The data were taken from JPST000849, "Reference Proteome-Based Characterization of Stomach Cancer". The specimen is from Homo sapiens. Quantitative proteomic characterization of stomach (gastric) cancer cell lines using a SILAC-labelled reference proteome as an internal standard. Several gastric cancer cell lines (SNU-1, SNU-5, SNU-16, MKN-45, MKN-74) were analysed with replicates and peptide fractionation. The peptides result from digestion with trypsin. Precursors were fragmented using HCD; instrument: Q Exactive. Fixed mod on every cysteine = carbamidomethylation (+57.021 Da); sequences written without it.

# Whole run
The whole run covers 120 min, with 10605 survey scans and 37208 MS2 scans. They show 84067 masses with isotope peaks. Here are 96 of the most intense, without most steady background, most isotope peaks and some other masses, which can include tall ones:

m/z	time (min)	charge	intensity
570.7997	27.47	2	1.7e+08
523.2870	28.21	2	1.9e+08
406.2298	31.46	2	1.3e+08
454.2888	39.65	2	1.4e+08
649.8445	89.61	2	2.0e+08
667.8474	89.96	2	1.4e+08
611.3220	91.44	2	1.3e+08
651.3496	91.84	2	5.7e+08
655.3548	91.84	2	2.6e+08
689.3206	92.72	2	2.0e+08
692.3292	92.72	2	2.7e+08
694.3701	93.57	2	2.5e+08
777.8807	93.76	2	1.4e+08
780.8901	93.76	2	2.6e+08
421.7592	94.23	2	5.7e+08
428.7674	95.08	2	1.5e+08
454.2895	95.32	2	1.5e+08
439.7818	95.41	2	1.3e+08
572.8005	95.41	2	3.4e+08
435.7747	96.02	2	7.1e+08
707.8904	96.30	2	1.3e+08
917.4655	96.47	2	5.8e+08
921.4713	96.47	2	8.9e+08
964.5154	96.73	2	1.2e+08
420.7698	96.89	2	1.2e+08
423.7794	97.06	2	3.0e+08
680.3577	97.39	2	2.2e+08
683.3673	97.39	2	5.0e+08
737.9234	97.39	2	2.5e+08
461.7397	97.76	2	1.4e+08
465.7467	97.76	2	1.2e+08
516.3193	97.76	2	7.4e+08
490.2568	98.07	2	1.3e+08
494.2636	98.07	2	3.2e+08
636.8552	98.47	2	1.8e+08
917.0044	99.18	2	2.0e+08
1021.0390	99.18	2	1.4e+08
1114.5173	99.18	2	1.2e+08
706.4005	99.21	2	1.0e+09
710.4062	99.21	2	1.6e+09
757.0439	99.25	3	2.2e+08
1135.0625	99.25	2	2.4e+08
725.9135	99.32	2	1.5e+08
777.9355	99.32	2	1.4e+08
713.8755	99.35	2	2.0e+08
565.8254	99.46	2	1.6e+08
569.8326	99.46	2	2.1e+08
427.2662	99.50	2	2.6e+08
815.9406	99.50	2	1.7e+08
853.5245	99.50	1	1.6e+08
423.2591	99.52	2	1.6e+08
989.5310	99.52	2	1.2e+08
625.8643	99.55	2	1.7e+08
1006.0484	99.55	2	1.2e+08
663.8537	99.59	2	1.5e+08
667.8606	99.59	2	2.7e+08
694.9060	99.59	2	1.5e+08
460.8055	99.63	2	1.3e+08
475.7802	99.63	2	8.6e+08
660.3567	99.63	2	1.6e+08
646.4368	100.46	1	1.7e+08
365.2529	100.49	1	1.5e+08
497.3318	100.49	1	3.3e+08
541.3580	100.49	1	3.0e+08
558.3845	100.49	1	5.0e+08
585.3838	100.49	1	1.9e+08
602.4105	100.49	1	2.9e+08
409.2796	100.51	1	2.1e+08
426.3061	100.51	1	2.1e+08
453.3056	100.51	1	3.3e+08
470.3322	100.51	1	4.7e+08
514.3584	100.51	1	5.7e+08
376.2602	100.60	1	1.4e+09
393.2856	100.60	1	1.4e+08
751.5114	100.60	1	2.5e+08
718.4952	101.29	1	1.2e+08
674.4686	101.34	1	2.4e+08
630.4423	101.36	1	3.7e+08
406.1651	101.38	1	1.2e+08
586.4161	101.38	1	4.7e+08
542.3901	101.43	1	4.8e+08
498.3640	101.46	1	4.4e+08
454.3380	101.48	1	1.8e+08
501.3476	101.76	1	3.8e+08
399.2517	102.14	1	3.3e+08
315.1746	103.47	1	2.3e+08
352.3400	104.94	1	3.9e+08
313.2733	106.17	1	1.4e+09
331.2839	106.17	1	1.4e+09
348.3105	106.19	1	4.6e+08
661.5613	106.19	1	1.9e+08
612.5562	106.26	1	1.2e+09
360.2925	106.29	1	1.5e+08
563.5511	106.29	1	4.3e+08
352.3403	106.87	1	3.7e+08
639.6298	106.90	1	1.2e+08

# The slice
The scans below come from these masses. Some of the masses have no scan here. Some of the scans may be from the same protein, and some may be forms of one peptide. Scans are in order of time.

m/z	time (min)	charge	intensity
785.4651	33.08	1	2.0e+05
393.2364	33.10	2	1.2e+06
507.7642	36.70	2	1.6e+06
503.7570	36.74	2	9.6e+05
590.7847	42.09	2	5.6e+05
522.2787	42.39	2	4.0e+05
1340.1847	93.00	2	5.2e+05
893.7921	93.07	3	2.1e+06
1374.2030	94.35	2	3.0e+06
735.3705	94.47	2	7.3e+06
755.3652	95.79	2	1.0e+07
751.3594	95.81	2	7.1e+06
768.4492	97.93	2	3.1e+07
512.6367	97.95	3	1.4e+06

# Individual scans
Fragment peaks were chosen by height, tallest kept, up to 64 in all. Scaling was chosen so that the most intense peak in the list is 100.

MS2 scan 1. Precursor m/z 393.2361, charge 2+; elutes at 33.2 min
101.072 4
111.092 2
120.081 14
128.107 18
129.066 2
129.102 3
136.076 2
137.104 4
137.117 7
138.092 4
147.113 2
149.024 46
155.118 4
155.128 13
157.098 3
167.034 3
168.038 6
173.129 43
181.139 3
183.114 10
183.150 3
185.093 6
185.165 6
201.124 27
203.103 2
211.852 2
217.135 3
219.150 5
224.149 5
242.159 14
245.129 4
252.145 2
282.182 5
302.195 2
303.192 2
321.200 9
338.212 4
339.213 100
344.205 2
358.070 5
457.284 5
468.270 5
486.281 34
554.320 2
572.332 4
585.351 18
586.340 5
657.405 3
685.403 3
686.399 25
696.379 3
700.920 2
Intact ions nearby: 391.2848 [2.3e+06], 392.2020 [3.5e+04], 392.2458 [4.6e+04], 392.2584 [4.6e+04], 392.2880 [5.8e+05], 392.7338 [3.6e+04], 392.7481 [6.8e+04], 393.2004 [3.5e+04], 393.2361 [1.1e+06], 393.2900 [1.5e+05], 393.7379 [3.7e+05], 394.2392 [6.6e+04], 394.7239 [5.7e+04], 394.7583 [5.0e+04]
Identified fragments:
155.128 y1
242.159 y2
339.213 y3
486.281 y4
585.351 y5
686.399 y6
201.124 b2
137.117 y1-H2O
224.149 y2-H2O
321.200 y3-H2O
468.270 y4-H2O
183.114 b2-H2O
282.182 b3-H2O
173.129 a2
157.098 internal-PS-CO
185.093 internal-PS
217.135 internal-FP-CO
245.129 internal-FP
120.081 Imm-F
Peptide: VTVFPSK(+8)
Confidence in the match: 99%
Alternatives: none close
Source protein: Integrin alpha-6 (ITGA6, P23229)

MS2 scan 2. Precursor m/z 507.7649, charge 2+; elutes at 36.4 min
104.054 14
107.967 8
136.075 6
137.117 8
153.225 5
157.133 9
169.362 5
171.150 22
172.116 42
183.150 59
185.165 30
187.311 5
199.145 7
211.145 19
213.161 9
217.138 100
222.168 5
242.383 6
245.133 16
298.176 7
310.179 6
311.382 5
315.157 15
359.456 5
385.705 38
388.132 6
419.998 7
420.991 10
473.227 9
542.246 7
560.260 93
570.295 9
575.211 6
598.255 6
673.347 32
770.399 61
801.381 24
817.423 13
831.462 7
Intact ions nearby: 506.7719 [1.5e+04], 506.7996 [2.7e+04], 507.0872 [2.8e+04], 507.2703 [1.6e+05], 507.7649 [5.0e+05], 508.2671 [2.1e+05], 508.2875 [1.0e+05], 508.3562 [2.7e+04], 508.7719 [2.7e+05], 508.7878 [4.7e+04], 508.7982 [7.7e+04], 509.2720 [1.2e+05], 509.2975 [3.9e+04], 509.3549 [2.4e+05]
Identified fragments:
315.157 y2
473.227 y4
560.260 y5
673.347 y6
770.399 y7
385.705 y7^2+
245.133 b2
137.117 y1-H2O
542.246 y5-H2O
217.138 a2
183.150 internal-LP-CO
211.145 internal-LP
298.176 internal-PIS
104.054 Imm-M
Peptide: MLPISGTCK(+8)
Confidence in the match: 99%
Alternatives: none close
Source protein: THUMP domain-containing protein 1 (THUMPD1, Q9NXG2)

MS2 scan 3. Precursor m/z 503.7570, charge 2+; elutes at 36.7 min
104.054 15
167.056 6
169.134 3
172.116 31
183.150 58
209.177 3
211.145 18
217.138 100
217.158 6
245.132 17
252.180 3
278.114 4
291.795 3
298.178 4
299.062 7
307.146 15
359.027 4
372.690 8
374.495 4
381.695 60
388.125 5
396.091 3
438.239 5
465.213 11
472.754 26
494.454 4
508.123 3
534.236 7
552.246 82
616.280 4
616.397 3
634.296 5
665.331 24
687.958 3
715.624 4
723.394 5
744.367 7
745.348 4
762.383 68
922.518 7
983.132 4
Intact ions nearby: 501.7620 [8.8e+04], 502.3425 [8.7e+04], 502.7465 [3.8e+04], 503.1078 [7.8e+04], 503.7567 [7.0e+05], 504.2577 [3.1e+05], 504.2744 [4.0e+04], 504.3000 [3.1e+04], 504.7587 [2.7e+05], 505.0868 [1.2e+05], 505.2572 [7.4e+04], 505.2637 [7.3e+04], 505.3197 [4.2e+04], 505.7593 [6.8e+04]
Compared with scan 2, this peptide measures about 8.02 Da lighter. The peaks in common include that scan's b2. Shifted by that mass: scan 2's y2 to 307.146, y4 to 465.213, y5 to 552.246, y6 to 665.331, y7 to 762.383.
Identified fragments:
307.146 y2
465.213 y4
552.246 y5
665.331 y6
762.383 y7
381.695 y7^2+
438.239 y8^2+
245.132 b2
534.236 y5-H2O
744.367 y7-H2O
372.690 y7-H2O^2+
217.138 a2
183.150 internal-LP-CO
211.145 internal-LP
298.178 internal-PIS
616.280 internal-PISGTC
104.054 Imm-M
Peptide: MLPISGTCK
Confidence in the match: 99%
Alternatives: none close
Source protein: THUMP domain-containing protein 1 (THUMPD1, Q9NXG2)

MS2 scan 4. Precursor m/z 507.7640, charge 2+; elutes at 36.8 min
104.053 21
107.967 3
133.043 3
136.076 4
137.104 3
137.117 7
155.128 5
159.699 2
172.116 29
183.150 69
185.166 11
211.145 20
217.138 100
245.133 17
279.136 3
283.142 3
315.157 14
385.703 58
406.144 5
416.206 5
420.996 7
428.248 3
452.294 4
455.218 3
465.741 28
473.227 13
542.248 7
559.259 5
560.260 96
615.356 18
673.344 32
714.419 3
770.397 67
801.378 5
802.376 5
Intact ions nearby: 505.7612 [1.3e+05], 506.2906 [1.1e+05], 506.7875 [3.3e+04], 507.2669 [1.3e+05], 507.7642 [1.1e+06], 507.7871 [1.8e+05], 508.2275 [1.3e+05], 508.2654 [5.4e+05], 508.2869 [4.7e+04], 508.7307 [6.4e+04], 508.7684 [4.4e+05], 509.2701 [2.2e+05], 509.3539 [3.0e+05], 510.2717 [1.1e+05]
The same precursor as scan 2 and at about the same time. The peaks in common include scan 2's b2, y2, y4, y5, y6, y7 and y7^2+.
Identified fragments:
155.128 y1
315.157 y2
416.206 y3
473.227 y4
560.260 y5
673.344 y6
770.397 y7
385.703 y7^2+
245.133 b2
137.117 y1-H2O
455.218 y4-H2O
542.248 y5-H2O
217.138 a2
183.150 internal-LP-CO
211.145 internal-LP
104.053 Imm-M
133.043 Imm-C(cam)
Peptide: MLPISGTCK(+8)
Confidence in the match: 99%
Alternatives: none close
Source protein: THUMP domain-containing protein 1 (THUMPD1, Q9NXG2)

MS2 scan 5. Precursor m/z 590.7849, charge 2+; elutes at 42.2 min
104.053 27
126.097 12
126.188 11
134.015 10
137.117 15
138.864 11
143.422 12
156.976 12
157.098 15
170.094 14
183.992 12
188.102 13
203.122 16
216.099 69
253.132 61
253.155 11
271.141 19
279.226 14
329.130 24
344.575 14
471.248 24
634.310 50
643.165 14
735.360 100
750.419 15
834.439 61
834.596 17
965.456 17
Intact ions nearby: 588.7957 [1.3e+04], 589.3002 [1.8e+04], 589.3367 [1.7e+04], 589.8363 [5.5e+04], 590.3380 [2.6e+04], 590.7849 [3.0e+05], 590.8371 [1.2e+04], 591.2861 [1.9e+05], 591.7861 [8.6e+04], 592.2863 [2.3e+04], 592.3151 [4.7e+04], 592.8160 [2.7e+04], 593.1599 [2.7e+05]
Identified fragments:
471.248 y5
634.310 y6
735.360 y7
834.439 y8
965.456 y9
216.099 b3
137.117 y1-H2O
329.130 b4-H2O
188.102 a3
104.053 Imm-M
Peptide: GGTMVTYGGMAK(+8)
Confidence in the match: 90%
Alternatives: none close
Source protein: Enoyl-[acyl-carrier-protein] reductase, mitochondrial (MECR, Q9BV79)

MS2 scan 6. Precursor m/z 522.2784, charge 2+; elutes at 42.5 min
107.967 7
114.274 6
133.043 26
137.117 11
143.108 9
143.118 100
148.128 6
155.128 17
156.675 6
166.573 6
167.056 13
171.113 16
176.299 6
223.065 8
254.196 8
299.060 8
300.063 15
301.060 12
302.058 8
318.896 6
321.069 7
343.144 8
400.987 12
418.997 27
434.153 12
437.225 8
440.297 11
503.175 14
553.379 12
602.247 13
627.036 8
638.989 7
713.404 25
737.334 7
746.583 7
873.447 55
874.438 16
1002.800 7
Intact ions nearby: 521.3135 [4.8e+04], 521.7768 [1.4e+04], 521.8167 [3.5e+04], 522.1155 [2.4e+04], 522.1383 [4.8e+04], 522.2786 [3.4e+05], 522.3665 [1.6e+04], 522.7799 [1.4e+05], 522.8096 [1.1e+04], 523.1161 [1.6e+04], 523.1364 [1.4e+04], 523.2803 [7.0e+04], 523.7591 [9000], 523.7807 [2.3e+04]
Identified fragments:
155.128 y1
254.196 y2
440.297 y4
553.379 y5
713.404 y6
873.447 y7
437.225 y7^2+
171.113 b2
137.117 y1-H2O
143.118 a2
321.069 internal-CC
434.153 internal-CCL
133.043 Imm-C(cam)
Peptide: AVCCLSVVK(+8)
Confidence in the match: 99%
Alternatives: none close
Source protein: THUMP domain-containing protein 1 (THUMPD1, Q9NXG2)

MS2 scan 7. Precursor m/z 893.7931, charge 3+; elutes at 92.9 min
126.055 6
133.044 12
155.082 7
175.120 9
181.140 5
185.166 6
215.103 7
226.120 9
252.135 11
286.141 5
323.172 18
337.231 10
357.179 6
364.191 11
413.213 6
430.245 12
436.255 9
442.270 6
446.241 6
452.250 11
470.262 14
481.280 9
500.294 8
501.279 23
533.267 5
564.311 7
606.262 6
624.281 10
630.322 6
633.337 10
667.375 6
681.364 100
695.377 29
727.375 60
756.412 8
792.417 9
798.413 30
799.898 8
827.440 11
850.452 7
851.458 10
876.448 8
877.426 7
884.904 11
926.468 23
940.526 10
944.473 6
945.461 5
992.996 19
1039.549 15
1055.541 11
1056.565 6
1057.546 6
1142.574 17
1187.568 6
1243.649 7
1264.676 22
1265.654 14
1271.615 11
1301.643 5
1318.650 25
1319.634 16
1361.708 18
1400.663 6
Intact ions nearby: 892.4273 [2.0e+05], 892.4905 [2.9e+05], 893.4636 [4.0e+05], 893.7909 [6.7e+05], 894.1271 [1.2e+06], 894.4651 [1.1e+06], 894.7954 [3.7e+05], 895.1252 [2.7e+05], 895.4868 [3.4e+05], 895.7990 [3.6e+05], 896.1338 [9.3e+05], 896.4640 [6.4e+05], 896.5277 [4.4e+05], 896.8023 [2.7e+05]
Identified fragments:
175.120 y1
430.245 y4
501.279 y5
630.322 y6
727.375 y7
364.191 y7^2+
798.413 y8
926.468 y9
1039.549 y10
1264.676 y13
1361.708 y14
681.364 y14^2+
944.473 y19^2+
992.996 y20^2+
155.082 b2
357.179 b4
470.262 b5
695.377 b7
792.417 b8
1318.650 b13
413.213 y4-NH3
452.250 b5-H2O
1301.643 b13-NH3
442.270 a5
667.375 a7
226.120 internal-PQ
252.135 internal-PPG
323.172 internal-PQP
436.255 internal-LPQP
564.311 internal-PPGALQ
624.281 internal-PPPATC
133.044 Imm-C(cam)
Peptide: PGTTLPQPPPATCPPGALQAPEAPASR
Confidence in the match: 99%
Alternatives: none close
Source protein: E3 ubiquitin-protein ligase ZNF598 (ZNF598, Q86UK7)

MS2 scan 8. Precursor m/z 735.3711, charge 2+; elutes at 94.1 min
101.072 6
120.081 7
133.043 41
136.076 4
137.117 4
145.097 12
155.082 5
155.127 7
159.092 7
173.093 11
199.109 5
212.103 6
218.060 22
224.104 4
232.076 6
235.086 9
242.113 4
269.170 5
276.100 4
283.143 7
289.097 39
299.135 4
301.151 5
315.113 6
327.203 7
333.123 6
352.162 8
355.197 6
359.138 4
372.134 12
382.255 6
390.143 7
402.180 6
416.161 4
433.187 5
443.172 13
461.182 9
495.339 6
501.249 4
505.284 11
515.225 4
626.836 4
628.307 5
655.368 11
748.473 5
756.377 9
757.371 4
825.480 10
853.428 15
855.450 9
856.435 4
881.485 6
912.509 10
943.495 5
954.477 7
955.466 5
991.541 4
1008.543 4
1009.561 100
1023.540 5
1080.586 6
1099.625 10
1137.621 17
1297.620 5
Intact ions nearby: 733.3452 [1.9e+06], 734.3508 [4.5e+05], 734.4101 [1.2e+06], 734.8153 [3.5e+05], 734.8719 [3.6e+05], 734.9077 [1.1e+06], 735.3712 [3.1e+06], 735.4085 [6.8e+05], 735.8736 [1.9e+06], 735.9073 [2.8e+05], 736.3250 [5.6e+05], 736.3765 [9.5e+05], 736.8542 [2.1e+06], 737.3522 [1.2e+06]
Identified fragments:
155.127 y1
382.255 y3
495.339 y4
655.368 y5
825.480 y7
912.509 y8
1009.561 y9
505.284 y9^2+
1137.621 y11
173.093 b2
333.123 b3
390.143 b4
461.182 b5
137.117 y1-H2O
991.541 y9-H2O
155.082 b2-H2O
315.113 b3-H2O
372.134 b4-H2O
443.172 b5-H2O
145.097 a2
433.187 a5
218.060 internal-CG
224.104 internal-PSG-H2O
232.076 internal-AC
242.113 internal-PSG
289.097 internal-ACG
355.197 internal-PSGI
402.180 internal-CLQ
501.249 internal-CLQV
101.072 Imm-Q
133.043 Imm-C(cam)
Peptide: TACGAPSGICLQVK(+8)
Confidence in the match: 99%
Alternatives: none close
Source protein: Integrin alpha-6 (ITGA6, P23229)

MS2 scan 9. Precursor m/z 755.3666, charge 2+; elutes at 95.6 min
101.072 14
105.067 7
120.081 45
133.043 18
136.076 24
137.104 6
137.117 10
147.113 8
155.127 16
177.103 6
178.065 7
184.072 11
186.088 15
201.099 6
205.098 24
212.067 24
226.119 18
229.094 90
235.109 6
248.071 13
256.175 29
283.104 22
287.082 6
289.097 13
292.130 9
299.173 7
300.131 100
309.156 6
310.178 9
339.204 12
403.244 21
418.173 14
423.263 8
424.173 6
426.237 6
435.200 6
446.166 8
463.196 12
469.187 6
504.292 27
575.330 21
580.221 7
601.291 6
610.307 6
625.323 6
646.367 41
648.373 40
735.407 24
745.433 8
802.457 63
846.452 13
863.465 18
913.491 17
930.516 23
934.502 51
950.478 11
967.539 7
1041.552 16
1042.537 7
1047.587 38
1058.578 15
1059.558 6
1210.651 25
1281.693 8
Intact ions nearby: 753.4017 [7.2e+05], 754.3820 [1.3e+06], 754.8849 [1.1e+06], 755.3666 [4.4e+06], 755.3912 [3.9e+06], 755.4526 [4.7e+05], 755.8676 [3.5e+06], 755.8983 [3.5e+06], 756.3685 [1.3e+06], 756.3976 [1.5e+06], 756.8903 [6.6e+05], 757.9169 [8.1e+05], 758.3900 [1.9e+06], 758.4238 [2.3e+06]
Identified fragments:
155.127 y1
256.175 y2
403.244 y3
504.292 y4
575.330 y5
646.367 y6
745.433 y7
802.457 y8
930.516 y9
1058.578 y10
205.098 b2
292.130 b3
580.221 b5
137.117 y1-H2O
913.491 y9-NH3
1041.552 y10-NH3
601.291 y11-NH3^2+
177.103 a2
299.173 internal-GVAA
101.072 Imm-Q
120.081 Imm-F
133.043 Imm-C(cam)
Peptide: FGSCQQGVAATFTK(+8)
Confidence in the match: 99%
Alternatives: none close
Source protein: Integrin alpha-6 (ITGA6, P23229)

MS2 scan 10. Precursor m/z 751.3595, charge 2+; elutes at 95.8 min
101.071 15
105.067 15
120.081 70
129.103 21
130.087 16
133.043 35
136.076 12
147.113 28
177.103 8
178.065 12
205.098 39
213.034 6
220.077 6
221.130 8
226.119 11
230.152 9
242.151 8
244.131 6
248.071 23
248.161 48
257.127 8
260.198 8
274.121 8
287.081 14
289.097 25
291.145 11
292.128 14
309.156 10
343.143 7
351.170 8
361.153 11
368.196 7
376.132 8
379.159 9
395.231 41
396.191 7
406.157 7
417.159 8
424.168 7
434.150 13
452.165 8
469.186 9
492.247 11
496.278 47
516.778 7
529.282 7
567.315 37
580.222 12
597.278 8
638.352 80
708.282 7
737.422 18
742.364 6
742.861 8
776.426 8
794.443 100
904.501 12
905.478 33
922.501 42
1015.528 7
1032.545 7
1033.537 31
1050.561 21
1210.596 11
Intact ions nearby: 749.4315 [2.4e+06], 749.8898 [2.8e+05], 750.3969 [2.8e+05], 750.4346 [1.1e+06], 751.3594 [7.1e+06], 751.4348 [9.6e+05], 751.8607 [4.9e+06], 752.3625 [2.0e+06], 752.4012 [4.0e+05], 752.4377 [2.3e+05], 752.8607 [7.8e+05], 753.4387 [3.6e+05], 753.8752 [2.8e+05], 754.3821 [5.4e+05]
Relative to scan 9, this peptide measures about 8.01 Da lighter. The peaks in common include that scan's b2, b3 and b5. Moved by the same mass: scan 9's y1 to 147.113, y2 to 248.161, y3 to 395.231, y4 to 496.278, y5 to 567.315.
Identified fragments:
147.113 y1
248.161 y2
395.231 y3
496.278 y4
567.315 y5
638.352 y6
737.422 y7
794.443 y8
922.501 y9
1050.561 y10
1210.596 y11
205.098 b2
292.128 b3
452.165 b4
580.222 b5
708.282 b6
129.103 y1-H2O
130.087 y1-NH3
230.152 y2-H2O
776.426 y8-H2O
905.478 y9-NH3
1032.545 y10-H2O
1033.537 y10-NH3
516.778 y10-H2O^2+
274.121 b3-H2O
434.150 b4-H2O
177.103 a2
424.168 a4
220.077 internal-SC-CO
226.119 internal-AAT-H2O
242.151 internal-VAA
244.131 internal-AAT
248.071 internal-SC
257.127 internal-QQ
289.097 internal-CQ
376.132 internal-SCQ
417.159 internal-CQQ
101.071 Imm-Q
120.081 Imm-F
133.043 Imm-C(cam)
Peptide: FGSCQQGVAATFTK
Confidence in the match: 99%
Alternatives: none close
Source protein: Integrin alpha-6 (ITGA6, P23229)

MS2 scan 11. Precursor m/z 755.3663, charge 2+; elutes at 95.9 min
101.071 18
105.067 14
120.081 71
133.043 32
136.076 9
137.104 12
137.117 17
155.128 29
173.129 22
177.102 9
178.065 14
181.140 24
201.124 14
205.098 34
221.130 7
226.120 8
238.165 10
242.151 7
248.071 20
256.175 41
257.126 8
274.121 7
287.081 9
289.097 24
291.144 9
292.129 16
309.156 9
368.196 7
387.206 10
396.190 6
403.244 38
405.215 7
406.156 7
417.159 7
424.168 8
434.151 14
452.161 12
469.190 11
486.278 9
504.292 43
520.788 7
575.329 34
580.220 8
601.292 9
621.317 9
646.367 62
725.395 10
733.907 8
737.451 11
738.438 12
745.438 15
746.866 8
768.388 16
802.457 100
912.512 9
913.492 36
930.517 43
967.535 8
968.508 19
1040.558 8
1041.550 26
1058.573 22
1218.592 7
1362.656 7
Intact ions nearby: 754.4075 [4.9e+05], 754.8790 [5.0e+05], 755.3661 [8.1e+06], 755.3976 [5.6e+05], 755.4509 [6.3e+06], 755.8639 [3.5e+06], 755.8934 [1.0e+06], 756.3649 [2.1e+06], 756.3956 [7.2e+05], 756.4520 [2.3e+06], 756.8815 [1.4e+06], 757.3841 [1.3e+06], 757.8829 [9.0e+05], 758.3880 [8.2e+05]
Same precursor as scan 9 and at about the same time. Shared peaks include scan 9's y3, y4, y5, y6, y7, y8, y9 and y10.
Identified fragments:
155.128 y1
256.175 y2
403.244 y3
504.292 y4
575.329 y5
646.367 y6
745.438 y7
802.457 y8
930.517 y9
1058.573 y10
1362.656 y13
205.098 b2
292.129 b3
452.161 b4
580.220 b5
137.117 y1-H2O
238.165 y2-H2O
486.278 y4-H2O
912.512 y9-H2O
913.492 y9-NH3
1040.558 y10-H2O
1041.550 y10-NH3
520.788 y10-H2O^2+
601.292 y11-NH3^2+
274.121 b3-H2O
434.151 b4-H2O
177.102 a2
424.168 a4
242.151 internal-VAA
248.071 internal-SC
257.126 internal-QQ
289.097 internal-CQ
417.159 internal-CQQ
101.071 Imm-Q
120.081 Imm-F
133.043 Imm-C(cam)
Peptide: FGSCQQGVAATFTK(+8)
Confidence in the match: 99%
Alternatives: none close
Source protein: Integrin alpha-6 (ITGA6, P23229)

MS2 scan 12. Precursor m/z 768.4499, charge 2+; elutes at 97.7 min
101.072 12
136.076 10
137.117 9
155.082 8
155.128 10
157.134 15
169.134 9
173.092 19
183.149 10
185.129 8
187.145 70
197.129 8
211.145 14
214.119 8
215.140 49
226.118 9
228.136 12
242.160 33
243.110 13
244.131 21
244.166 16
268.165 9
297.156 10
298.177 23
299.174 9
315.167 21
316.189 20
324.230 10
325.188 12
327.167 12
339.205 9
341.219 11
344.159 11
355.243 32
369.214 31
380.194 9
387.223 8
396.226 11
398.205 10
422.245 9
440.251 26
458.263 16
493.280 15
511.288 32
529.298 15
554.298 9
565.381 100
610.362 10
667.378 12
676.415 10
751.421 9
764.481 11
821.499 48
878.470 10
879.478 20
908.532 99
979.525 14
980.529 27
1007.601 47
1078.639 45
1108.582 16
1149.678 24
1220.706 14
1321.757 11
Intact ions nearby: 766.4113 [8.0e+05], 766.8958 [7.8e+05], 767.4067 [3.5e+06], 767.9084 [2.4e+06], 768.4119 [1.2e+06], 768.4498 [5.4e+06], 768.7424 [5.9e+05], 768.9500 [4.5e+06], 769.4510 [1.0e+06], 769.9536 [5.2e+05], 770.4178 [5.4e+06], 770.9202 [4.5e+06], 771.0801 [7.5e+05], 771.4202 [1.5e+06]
Identified fragments:
155.128 y1
242.160 y2
355.243 y3
565.381 y5
764.481 y7
821.499 y8
908.532 y9
1007.601 y10
1078.639 y11
1149.678 y12
1220.706 y13
1321.757 y14
215.140 b2
316.189 b3
387.223 b4
458.263 b5
529.298 b6
137.117 y1-H2O
676.415 y6-NH3
197.129 b2-H2O
298.177 b3-H2O
369.214 b4-H2O
440.251 b5-H2O
511.288 b6-H2O
610.362 b7-H2O
187.145 a2
155.082 internal-TA-H2O
173.092 internal-TA
183.149 internal-PI-CO
211.145 internal-PI
214.119 internal-AAA
226.118 internal-QP
244.131 internal-TAA
297.156 internal-AQP
315.167 internal-TAAA
324.230 internal-PIL
339.205 internal-QPI
344.159 internal-SGAQ
101.072 Imm-Q
Peptide: TLTAAAVSGAQPILSK(+8)
Confidence in the match: 99%
Alternatives: none close
Source protein: Perilipin-3 (PLIN3, O60664)

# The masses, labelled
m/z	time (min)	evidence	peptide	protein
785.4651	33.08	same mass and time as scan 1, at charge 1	VTVFPSK(+8)	ITGA6
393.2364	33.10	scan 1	VTVFPSK(+8)	ITGA6
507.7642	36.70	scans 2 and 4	MLPISGTCK(+8)	THUMPD1
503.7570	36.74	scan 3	MLPISGTCK	THUMPD1
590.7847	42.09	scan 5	GGTMVTYGGMAK(+8)	MECR
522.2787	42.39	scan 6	AVCCLSVVK(+8)	THUMPD1
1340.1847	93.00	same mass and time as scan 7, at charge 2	PGTTLPQPPPATCPPGALQAPEAPASR	ZNF598
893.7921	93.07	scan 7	PGTTLPQPPPATCPPGALQAPEAPASR	ZNF598
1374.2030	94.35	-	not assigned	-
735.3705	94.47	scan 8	TACGAPSGICLQVK(+8)	ITGA6
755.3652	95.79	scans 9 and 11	FGSCQQGVAATFTK(+8)	ITGA6
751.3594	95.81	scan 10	FGSCQQGVAATFTK	ITGA6
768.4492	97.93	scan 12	TLTAAAVSGAQPILSK(+8)	PLIN3
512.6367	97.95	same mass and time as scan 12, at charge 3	TLTAAAVSGAQPILSK(+8)	PLIN3

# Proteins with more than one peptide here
- Scans 1, 8, 9, 10 and 11: 3 peptides of Integrin alpha-6 (ITGA6, P23229). These scans cover residues 185-198, 526-539 and 1038-1044 of its 1130 residues.
- Scans 2, 3, 4 and 6: 2 peptides of THUMP domain-containing protein 1 (THUMPD1, Q9NXG2). These scans cover residues 162-170 and 246-254 of its 353 residues.